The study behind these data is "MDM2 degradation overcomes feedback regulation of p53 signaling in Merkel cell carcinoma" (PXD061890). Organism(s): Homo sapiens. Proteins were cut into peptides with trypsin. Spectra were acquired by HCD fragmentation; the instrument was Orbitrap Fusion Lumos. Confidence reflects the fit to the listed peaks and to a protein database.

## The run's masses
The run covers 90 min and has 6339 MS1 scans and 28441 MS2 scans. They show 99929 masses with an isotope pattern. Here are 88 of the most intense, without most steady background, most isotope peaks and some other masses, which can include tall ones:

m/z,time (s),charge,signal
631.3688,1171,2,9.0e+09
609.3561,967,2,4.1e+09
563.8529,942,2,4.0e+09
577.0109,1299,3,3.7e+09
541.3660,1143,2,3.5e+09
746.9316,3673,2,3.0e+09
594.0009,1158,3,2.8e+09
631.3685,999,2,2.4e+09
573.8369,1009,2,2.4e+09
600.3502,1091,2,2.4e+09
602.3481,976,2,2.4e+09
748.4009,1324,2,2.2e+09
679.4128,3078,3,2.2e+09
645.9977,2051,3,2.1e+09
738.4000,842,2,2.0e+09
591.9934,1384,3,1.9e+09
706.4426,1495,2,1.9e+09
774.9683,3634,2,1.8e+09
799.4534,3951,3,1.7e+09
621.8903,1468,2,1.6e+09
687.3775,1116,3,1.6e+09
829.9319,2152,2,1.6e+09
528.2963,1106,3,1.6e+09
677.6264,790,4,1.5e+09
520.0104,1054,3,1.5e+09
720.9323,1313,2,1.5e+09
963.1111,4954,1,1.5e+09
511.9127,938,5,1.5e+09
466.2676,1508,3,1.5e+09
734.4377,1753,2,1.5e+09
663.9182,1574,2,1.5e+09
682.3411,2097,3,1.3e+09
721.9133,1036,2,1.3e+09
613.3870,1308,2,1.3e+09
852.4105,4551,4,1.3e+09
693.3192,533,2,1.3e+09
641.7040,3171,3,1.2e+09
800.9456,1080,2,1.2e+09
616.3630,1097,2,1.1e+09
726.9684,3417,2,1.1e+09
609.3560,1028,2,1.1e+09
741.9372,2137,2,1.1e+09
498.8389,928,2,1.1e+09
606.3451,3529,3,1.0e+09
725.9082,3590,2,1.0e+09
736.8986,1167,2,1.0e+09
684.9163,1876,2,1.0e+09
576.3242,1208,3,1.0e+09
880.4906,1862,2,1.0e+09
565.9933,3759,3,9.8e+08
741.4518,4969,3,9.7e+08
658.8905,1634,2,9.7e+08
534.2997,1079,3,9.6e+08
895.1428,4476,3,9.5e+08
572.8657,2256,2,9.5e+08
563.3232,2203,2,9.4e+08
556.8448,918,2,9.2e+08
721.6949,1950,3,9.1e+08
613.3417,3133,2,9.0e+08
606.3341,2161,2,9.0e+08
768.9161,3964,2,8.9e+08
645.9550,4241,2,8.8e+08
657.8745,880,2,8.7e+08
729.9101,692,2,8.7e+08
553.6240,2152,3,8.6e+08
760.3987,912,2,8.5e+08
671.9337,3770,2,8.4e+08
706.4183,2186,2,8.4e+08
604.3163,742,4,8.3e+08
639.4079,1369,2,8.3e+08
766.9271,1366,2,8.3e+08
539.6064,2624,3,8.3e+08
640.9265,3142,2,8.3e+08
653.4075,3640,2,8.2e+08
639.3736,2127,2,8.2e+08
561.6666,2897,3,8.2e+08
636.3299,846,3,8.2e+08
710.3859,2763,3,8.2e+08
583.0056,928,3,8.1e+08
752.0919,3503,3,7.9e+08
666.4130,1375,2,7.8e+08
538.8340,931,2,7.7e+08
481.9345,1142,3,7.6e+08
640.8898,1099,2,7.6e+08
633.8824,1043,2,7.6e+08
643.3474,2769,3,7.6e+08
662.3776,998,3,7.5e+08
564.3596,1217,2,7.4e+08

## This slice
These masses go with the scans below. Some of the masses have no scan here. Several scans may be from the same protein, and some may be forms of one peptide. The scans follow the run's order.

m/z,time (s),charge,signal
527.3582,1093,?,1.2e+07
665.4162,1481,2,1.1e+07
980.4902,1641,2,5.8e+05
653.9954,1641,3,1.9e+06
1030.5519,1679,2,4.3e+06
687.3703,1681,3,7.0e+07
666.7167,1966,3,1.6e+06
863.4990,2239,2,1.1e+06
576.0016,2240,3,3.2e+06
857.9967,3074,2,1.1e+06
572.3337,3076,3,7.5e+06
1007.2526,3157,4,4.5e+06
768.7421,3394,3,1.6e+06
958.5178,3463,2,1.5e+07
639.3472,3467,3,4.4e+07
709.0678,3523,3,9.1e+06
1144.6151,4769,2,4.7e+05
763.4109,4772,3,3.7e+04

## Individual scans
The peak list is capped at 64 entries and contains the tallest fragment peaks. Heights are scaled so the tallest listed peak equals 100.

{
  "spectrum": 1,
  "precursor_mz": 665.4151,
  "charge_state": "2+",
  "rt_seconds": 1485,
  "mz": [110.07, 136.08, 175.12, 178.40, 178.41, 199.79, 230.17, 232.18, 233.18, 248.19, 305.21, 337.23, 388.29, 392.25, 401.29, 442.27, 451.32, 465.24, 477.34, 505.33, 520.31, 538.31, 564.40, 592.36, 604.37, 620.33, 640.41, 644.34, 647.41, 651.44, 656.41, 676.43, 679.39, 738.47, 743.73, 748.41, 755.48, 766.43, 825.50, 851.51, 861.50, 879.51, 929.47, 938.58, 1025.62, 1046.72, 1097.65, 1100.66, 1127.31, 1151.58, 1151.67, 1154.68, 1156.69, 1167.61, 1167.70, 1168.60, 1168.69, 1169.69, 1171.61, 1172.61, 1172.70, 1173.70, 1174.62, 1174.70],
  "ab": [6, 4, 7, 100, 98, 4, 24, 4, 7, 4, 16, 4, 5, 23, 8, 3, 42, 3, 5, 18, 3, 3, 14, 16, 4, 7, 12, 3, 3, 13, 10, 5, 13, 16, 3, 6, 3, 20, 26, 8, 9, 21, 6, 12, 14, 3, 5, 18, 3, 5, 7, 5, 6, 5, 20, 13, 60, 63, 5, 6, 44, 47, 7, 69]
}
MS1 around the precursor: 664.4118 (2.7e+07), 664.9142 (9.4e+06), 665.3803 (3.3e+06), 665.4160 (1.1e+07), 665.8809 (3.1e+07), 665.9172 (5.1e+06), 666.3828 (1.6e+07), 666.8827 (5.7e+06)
Best match: [+304.2071]-SLSSSLK[+304.2071] - probable; alternatively [+304.2071]-SISSSLK[+304.2071] - unlikely
Mass alone cannot separate the I and L versions.
From: Squalene synthase (FDFT1, P37268) (or a close relative)
Fragment ions, assuming the first:
- 451.32: y1
- 825.50: y5
- 392.25: b1
- 879.51: b6
- 766.43: b5
- 505.33: b2
- 305.21: intact tag
- 738.47: y4
- 592.36: b3
- 564.40: y2
- 651.44: y3
- 679.39: b4
- 938.58: y6
- 656.41: parent-18^2
- 861.50: b6-18
- 851.51: a6
- 748.41: b5-18
- 477.34: a2

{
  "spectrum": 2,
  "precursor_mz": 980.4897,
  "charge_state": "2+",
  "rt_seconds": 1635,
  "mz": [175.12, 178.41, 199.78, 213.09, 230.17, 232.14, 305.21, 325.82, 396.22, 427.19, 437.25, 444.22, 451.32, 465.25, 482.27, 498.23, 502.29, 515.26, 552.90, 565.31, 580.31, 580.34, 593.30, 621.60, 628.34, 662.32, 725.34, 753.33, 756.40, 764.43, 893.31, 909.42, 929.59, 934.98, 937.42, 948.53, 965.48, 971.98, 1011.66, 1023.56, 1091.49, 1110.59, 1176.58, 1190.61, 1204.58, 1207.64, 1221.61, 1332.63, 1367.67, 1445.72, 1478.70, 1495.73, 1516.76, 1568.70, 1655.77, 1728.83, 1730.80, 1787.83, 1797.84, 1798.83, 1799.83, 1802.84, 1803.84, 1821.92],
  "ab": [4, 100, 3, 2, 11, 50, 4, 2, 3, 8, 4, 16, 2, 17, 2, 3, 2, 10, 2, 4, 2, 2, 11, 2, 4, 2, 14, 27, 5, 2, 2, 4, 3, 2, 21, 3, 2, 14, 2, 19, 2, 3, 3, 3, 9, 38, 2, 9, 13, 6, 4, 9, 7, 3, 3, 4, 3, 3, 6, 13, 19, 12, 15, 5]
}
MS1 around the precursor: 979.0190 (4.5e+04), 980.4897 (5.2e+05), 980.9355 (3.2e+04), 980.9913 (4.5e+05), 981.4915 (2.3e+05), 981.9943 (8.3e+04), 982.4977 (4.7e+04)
Best match: [+304.2071]-C[+57.0215]QC[+57.0215]PSPGLQLAPDGR - confident
From: Nephronectin (NPNT, Q6UXI9)
Fragment ions:
- 232.14: y2
- 1207.64: y12
- 753.33: b3
- 937.42: b5
- 1023.56: y10
- 465.25: b1
- 444.22: y4
- 725.34: a3
- 971.98: parent-17^2
- 1367.67: y13
- 593.30: b2
- 515.26: y5
- 1204.58: b8
- 1495.73: y14
- 1332.63: b9
- 427.19: y4-17
- 1516.76: b11
- 1445.72: b10
- 756.40: y7
- 305.21: intact tag
- 175.12: y1
- 628.34: y6
- 437.25: a1
- 565.31: a2
- 1478.70: y14-17
- 909.42: a5
- 1728.83: b13
- 396.22: internal-PGLQ
- 1176.58: a8
- 498.23: y5-17
- 1110.59: y11
- 1190.61: y12-17
- 1091.49: b7
- 580.31: internal-PSPGLQ
- 580.34: internal-PGLQLA
- 213.09: internal-PD

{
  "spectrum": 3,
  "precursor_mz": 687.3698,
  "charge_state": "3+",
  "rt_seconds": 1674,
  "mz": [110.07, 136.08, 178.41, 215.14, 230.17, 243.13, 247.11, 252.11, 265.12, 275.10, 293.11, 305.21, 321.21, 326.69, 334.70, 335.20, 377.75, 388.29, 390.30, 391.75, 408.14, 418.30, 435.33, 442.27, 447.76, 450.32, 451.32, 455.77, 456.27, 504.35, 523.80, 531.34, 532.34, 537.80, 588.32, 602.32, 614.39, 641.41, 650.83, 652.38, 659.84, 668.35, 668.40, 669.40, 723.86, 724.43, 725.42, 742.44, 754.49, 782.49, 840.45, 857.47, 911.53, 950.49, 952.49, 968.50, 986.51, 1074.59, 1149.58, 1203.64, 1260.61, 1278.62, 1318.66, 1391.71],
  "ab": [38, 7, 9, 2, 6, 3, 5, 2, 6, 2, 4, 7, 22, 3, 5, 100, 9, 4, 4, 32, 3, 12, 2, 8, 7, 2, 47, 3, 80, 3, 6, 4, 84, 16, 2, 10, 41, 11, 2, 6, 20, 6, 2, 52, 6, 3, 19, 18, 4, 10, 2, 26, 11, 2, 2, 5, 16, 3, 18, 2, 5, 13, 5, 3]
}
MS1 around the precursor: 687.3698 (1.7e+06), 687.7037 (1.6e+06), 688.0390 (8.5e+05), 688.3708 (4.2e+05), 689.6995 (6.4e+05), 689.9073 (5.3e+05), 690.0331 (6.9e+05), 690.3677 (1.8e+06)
Best match: [+304.2071]-INHLEYEDQYK[+304.2071] - confident
From: Double-strand-break repair protein rad21 homolog (RAD21, O60216)
Fragment ions:
- 335.20: b3^2
- 532.34: b2
- 456.27: b5^2
- 669.40: b3
- 451.32: y1
- 614.39: y2
- 110.07: imm. H
- 391.75: b4^2
- 857.47: y4
- 659.84: b8^2
- 725.42: y3-17
- 1149.58: y6
- 742.44: y3
- 986.51: y5
- 537.80: b6^2
- 1278.62: y7
- 418.30: b1
- 641.41: a3
- 911.53: b5
- 782.49: b4
- 602.32: b7^2
- 136.08: imm. Y
- 447.76: b5-17^2
- 305.21: intact tag
- 265.12: internal-EY-28
- 723.86: b9^2
- 652.38: b3-17
- 1318.66: b8
- 968.50: y5-18
- 1260.61: y7-18
- 293.11: internal-EY
- 754.49: a4
- 390.30: a1
- 243.13: internal-LE
- 326.69: b3-17^2
- 408.14: internal-YED
- 1074.59: b6
- 504.35: a2
- 1391.71: y8
- 724.43: y3-18
- 650.83: b8-18^2
- 252.11: internal-NH
- 215.14: internal-LE-28
- 275.10: internal-EY-18
- 840.45: y4-17
- 1203.64: b7

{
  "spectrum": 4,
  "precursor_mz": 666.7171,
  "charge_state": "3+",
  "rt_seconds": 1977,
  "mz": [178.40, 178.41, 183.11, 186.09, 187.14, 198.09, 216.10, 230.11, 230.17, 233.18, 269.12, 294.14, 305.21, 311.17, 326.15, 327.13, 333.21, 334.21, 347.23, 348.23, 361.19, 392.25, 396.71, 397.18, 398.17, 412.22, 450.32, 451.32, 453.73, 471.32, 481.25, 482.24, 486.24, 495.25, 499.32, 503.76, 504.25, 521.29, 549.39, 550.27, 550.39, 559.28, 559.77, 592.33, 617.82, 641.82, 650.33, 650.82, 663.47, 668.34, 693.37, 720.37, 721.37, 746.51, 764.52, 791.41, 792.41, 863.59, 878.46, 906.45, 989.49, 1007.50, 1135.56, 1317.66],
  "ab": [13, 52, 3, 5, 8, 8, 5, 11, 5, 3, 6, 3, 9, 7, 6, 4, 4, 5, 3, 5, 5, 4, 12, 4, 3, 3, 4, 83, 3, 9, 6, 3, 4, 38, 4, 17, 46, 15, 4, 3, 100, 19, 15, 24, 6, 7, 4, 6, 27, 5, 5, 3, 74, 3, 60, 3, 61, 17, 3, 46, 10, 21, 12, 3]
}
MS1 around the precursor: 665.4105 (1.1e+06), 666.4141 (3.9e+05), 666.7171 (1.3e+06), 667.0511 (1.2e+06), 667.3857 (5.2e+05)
Best match: [+304.2071]-SEAEANTQVTLVK[+304.2071] - confident
From: OTU domain-containing protein 3 (OTUD3, Q5T2D3)
Fragment ions:
- 550.39: y2
- 451.32: y1
- 721.37: b4
- 792.41: b5
- 764.52: y4
- 906.45: b6
- 663.47: y3
- 592.33: b3
- 1007.50: b7
- 863.59: y5
- 521.29: b2
- 1135.56: b8
- 230.11: internal-TQ
- 989.49: b7-18
- 305.21: intact tag
- 198.09: internal-NT-18
- 186.09: internal-AN
- 216.10: internal-NT
- 693.37: a4
- 392.25: b1
- 1317.66: b10-18
- 878.46: a6
- 746.51: y4-18

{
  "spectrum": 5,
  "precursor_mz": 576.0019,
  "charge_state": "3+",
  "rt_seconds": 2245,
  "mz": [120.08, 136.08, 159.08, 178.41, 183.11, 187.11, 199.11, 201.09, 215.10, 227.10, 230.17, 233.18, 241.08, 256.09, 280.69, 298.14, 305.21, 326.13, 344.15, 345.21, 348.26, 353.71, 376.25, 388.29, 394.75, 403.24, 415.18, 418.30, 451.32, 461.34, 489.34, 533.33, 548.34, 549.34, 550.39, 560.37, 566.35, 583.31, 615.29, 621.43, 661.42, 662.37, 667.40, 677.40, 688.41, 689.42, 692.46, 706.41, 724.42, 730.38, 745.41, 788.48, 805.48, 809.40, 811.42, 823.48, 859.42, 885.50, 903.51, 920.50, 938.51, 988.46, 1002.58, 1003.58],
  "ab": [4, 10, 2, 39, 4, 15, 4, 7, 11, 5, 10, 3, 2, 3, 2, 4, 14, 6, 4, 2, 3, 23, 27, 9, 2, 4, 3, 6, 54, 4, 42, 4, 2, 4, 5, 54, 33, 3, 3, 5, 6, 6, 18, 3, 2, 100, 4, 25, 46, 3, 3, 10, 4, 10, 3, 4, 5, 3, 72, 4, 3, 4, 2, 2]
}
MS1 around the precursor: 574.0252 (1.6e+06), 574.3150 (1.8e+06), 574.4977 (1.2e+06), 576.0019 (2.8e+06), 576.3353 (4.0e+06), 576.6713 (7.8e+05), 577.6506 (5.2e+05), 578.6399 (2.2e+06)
Best match: [+304.2071]-AIAEVDVGTDK[+304.2071] - confident
From: DNA-directed RNA polymerase II subunit GRINL1A (POLR2M, P0CAP2)
Fragment ions:
- 689.42: b4
- 903.51: b6
- 451.32: y1
- 560.37: b3
- 724.42: y4
- 489.34: b2
- 566.35: y2
- 376.25: b1
- 706.41: y4-18
- 353.71: y4-18^2
- 667.40: y3
- 187.11: internal-VD-28
- 305.21: intact tag
- 215.10: internal-VD
- 788.48: b5
- 201.09: internal-AE
- 326.13: internal-EVD-18
- 661.42: a4
- 403.24: y5-18^2
- 823.48: y5
- 461.34: a2
- 805.48: y5-18
- 344.15: internal-EVD
- 920.50: y6-18
- 415.18: internal-AEVD
- 938.51: y6
- 348.26: a1
- 885.50: b6-18
- 1003.58: b7+i
- 1002.58: b7
- 548.34: y2-18
- 159.08: internal-GT

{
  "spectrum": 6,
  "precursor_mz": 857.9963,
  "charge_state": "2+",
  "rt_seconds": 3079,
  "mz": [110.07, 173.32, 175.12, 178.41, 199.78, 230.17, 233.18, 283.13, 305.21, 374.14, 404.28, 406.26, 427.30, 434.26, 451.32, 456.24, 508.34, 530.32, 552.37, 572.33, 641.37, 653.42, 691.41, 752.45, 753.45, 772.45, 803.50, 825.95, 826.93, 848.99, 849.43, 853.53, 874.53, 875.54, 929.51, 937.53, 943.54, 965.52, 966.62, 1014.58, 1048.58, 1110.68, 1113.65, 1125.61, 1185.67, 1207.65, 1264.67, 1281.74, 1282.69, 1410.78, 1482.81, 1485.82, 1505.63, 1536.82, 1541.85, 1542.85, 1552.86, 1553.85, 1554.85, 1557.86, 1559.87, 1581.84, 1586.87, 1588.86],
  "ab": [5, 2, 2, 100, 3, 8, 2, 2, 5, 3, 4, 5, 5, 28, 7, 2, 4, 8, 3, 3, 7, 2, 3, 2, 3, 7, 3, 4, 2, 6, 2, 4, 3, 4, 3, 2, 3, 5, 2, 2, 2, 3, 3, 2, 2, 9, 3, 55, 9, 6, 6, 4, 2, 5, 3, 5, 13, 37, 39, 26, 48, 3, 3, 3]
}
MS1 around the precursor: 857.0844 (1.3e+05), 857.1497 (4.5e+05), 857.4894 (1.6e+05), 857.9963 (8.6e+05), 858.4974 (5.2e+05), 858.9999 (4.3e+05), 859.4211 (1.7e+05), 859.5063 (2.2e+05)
Best match: [+304.2071]-EPAVLELEGK[+304.2071] + a sodium ion in place of a proton (+21.982 Da) (site open) - probable
From: Adenylyl cyclase-associated protein 1 (CAP1, Q01518)
Fragment ions:
- 1281.74: y9
- 434.26: b1
- 1207.65: b8
- 641.37: y9^2
- 772.45: y4
- 451.32: y1
- 848.99: parent-18^2
- 406.26: a1
- 305.21: intact tag
- 508.34: y2
- 1113.65: y7
- 1264.67: b9
- 943.54: b6
- 1014.58: y6

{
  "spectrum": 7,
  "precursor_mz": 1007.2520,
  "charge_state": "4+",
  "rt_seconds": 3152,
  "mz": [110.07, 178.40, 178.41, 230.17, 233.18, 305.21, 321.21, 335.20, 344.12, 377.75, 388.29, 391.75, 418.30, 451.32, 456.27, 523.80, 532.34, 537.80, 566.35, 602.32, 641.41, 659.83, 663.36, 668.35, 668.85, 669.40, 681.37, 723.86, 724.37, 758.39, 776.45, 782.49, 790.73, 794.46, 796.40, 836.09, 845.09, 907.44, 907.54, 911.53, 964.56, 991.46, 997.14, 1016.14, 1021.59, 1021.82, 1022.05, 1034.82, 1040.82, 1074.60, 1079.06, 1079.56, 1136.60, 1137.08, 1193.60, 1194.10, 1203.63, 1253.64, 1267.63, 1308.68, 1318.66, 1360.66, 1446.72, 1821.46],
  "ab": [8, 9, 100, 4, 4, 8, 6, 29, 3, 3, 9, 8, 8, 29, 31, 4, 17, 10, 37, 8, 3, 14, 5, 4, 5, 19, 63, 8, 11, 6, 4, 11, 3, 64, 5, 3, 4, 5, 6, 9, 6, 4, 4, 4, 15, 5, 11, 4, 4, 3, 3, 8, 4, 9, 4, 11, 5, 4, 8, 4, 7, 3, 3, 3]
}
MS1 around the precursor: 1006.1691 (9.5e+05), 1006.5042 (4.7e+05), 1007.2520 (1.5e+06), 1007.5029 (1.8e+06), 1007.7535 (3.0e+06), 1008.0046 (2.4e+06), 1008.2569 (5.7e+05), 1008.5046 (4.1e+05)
Relative to scan 3, the neutral mass is about 1965.89 Da heavier. Recurring here: scan 3's b6, b6^2, b7, b7^2, b8, b8^2, b9^2 and y1.
Best match: [+304.2071]-INHLEYEDQYK[+304.2071]DDNFGEGNDGGILDDK[+304.2071] - confident
From: Double-strand-break repair protein rad21 homolog (RAD21, O60216)
Fragment ions:
- 794.46: y4
- 681.37: y3
- 566.35: y2
- 456.27: b5^2
- 451.32: y1
- 335.20: b3^2
- 669.40: b3
- 532.34: b2
- 1021.59: y7
- 659.83: b8^2
- 782.49: b4
- 724.37: b9^2+i
- 1194.10: b14^2+i
- 537.80: b6^2
- 911.53: b5
- 723.86: b9^2
- 305.21: intact tag
- 391.75: b4^2
- 418.30: b1
- 602.32: b7^2
- 1079.56: b12^2+i
- 110.07: imm. H
- 1318.66: b8
- 964.56: y6
- 907.54: y5
- 1203.63: b7
- 663.36: y3-18
- 1193.60: b14^2
- 776.45: y4-18
- 845.09: b15^3
- 1079.06: b12^2
- 344.12: internal-GNDG
- 641.41: a3
- 1446.72: b9
- 1074.60: b6

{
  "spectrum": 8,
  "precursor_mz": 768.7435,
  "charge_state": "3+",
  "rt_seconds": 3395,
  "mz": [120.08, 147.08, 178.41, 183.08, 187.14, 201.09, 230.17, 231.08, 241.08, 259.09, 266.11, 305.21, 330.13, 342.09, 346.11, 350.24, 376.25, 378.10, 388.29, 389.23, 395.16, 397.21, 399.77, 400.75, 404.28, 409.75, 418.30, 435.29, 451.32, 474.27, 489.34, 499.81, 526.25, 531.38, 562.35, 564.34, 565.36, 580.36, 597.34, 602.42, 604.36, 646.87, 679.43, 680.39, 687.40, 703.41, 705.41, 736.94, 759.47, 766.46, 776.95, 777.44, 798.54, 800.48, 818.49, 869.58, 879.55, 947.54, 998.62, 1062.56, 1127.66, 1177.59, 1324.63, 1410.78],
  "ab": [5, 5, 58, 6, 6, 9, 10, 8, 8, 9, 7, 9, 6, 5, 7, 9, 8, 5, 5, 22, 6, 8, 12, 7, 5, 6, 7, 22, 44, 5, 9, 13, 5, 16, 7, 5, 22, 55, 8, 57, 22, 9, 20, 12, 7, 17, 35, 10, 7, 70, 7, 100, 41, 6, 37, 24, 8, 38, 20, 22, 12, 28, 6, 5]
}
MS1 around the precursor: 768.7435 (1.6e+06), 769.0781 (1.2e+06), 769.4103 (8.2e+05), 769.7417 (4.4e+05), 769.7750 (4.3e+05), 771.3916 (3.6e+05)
Best match: [+304.2071]-ALDTLEDDM[+15.9949]TISVEK[+304.2071] - confident
From: Squalene synthase (FDFT1, P37268)
Fragment ions:
- 766.46: y4
- 580.36: y2
- 451.32: y1
- 947.54: b6
- 818.49: b5
- 705.41: b4
- 1177.59: b8
- 1062.56: b7
- 604.36: b3
- 679.43: y3
- 305.21: intact tag
- 489.34: b2
- 879.55: y5
- 376.25: b1
- 687.40: b4-18
- 562.35: y2-18
- 1324.63: b9
- 800.48: b5-18
- 378.10: internal-DDM[+15.9949]

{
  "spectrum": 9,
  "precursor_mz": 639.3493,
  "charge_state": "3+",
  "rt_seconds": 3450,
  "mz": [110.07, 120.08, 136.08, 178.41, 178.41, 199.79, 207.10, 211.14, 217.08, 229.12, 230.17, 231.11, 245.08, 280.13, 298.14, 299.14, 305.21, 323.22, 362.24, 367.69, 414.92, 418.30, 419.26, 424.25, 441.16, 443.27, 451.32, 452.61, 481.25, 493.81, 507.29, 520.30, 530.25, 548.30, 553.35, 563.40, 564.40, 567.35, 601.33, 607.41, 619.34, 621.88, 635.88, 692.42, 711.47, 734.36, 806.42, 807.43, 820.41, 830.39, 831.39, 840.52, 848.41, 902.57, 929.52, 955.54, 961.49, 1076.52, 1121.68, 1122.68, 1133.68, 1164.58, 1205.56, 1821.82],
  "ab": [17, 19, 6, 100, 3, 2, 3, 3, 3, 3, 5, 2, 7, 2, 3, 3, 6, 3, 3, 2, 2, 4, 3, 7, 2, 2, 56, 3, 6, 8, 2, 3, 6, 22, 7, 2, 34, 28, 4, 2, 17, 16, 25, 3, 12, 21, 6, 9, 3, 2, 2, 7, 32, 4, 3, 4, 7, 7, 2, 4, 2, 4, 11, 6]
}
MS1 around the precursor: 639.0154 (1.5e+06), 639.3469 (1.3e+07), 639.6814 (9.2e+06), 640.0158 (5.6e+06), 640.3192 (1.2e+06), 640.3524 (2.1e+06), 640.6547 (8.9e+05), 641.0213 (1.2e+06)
Best match: [+304.2071]-GGEADNLDEFLK[+304.2071] - confident
From: Double-strand-break repair protein rad21 homolog (RAD21, O60216)
Fragment ions:
- 451.32: y1
- 564.40: y2
- 848.41: b6
- 548.30: b3
- 734.36: b5
- 120.08: imm. F
- 619.34: b4
- 711.47: y3
- 1205.56: b9
- 840.52: y4
- 1076.52: b8
- 961.49: b7
- 245.08: internal-DE
- 305.21: intact tag
- 601.33: b4-18
- 955.54: y5
- 419.26: b2
- 362.24: b1
- 217.08: internal-DE-28
- 520.30: a3
- 820.41: a6
- 229.12: internal-LD
- 831.39: b6-17
- 830.39: b6-18

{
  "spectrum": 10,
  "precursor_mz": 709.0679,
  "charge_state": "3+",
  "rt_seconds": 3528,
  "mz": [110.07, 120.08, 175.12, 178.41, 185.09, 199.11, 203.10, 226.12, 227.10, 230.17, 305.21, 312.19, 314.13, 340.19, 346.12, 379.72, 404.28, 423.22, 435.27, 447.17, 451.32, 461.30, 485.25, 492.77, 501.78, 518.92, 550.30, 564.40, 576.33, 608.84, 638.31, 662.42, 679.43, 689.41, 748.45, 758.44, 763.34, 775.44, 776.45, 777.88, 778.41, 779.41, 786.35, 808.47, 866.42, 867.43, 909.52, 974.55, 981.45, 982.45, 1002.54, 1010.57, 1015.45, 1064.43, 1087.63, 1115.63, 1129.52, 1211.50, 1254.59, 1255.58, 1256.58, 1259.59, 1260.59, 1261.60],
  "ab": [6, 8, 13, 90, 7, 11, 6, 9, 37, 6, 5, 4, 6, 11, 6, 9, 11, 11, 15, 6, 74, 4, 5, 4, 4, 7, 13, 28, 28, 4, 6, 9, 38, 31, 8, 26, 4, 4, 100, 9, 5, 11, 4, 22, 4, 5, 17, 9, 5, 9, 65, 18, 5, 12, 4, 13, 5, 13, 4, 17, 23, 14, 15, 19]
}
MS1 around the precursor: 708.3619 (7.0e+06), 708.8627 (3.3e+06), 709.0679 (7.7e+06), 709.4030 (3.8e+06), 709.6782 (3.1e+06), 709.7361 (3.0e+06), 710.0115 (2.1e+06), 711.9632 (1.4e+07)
Best match: no peptide assigned
Several fragments fit a peptide of similar m/z: [+304.2071]-SMDIDDFIR (2+, m/z 708.36): y1 175.12, y3 435.27, y4 550.30, b3 638.31, y6 778.41, b5 866.42, b6 981.45

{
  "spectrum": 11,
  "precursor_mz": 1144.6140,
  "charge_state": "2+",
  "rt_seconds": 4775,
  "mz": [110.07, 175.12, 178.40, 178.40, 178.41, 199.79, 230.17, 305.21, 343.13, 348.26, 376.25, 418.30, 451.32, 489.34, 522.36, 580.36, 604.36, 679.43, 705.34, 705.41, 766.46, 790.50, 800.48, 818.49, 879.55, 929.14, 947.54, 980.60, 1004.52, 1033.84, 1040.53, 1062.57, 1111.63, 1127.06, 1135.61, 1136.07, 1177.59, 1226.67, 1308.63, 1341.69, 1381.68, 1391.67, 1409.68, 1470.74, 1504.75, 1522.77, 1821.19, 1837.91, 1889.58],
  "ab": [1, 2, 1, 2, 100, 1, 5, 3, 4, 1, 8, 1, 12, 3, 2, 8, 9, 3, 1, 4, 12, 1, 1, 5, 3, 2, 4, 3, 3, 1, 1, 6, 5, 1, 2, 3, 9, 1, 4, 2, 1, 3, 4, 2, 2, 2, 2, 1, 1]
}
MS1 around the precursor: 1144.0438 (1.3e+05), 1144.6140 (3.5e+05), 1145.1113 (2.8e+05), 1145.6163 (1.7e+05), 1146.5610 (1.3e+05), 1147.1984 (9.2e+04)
Compared with scan 8, the neutral mass is about 16.00 Da lighter. Recurring here: scan 8's b6, b7, b8, y1, y2, y3, y4 and y5. Shifted by that mass: scan 8's b9 to 1308.63.
Best match: [+304.2071]-ALDTLEDDMTISVEK[+304.2071] - confident
From: Squalene synthase (FDFT1, P37268)
Fragment ions:
- 766.46: y4
- 451.32: y1
- 604.36: b3
- 1177.59: b8
- 376.25: b1
- 580.36: y2
- 1062.57: b7
- 1111.63: y7
- 818.49: b5
- 705.41: b4
- 1308.63: b9
- 947.54: b6
- 1409.68: b10
- 305.21: intact tag
- 679.43: y3
- 489.34: b2
- 980.60: y6
- 1391.67: b10-18
- 879.55: y5
- 1341.69: y9
- 1522.77: b11
- 1135.61: parent-18^2
- 1470.74: y10
- 1504.75: b11-18
- 348.26: a1
- 1226.67: y8
- 790.50: a5
- 1837.91: b14
- 800.48: b5-18
- 1381.68: a10

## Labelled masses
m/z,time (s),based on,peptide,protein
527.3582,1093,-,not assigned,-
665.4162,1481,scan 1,[+304.2071]-SLSSSLK[+304.2071],FDFT1 (or a close relative)
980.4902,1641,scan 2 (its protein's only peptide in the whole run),[+304.2071]-C[+57.0215]QC[+57.0215]PSPGLQLAPDGR,NPNT (rests on one peptide)
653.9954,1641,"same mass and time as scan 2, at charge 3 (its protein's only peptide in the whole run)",[+304.2071]-C[+57.0215]QC[+57.0215]PSPGLQLAPDGR,NPNT (rests on one peptide)
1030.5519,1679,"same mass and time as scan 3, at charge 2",[+304.2071]-INHLEYEDQYK[+304.2071],RAD21
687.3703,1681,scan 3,[+304.2071]-INHLEYEDQYK[+304.2071],RAD21
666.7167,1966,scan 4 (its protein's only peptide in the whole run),[+304.2071]-SEAEANTQVTLVK[+304.2071],OTUD3 (rests on one peptide)
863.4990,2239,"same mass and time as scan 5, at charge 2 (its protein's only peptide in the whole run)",[+304.2071]-AIAEVDVGTDK[+304.2071],POLR2M (rests on one peptide)
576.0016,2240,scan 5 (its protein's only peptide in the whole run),[+304.2071]-AIAEVDVGTDK[+304.2071],POLR2M (rests on one peptide)
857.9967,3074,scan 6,[+304.2071]-EPAVLELEGK[+304.2071] + a sodium ion in place of a proton (+21.982 Da) (site open),CAP1
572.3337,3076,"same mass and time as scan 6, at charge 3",[+304.2071]-EPAVLELEGK[+304.2071] with a sodium ion in place of a proton (+21.982 Da); the site is not settled,CAP1
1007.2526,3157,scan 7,[+304.2071]-INHLEYEDQYK[+304.2071]DDNFGEGNDGGILDDK[+304.2071],RAD21
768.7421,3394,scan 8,[+304.2071]-ALDTLEDDM[+15.9949]TISVEK[+304.2071],FDFT1
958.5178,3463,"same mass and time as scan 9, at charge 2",[+304.2071]-GGEADNLDEFLK[+304.2071],RAD21
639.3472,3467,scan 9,[+304.2071]-GGEADNLDEFLK[+304.2071],RAD21
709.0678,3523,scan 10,not assigned,-
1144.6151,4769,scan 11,[+304.2071]-ALDTLEDDMTISVEK[+304.2071],FDFT1
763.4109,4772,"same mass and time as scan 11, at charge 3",[+304.2071]-ALDTLEDDMTISVEK[+304.2071],FDFT1

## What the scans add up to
- Scans 1, 8 and 11: 2 peptides of Squalene synthase (FDFT1, P37268). These scans cover residues 35-41 and 78-92 of its 417 residues. 1 of the peptides could also come from a close relative.
- Scans 3, 7 and 9: 3 peptides of Double-strand-break repair protein rad21 homolog (RAD21, O60216). These scans cover residues 206-232 and 407-418 of its 631 residues.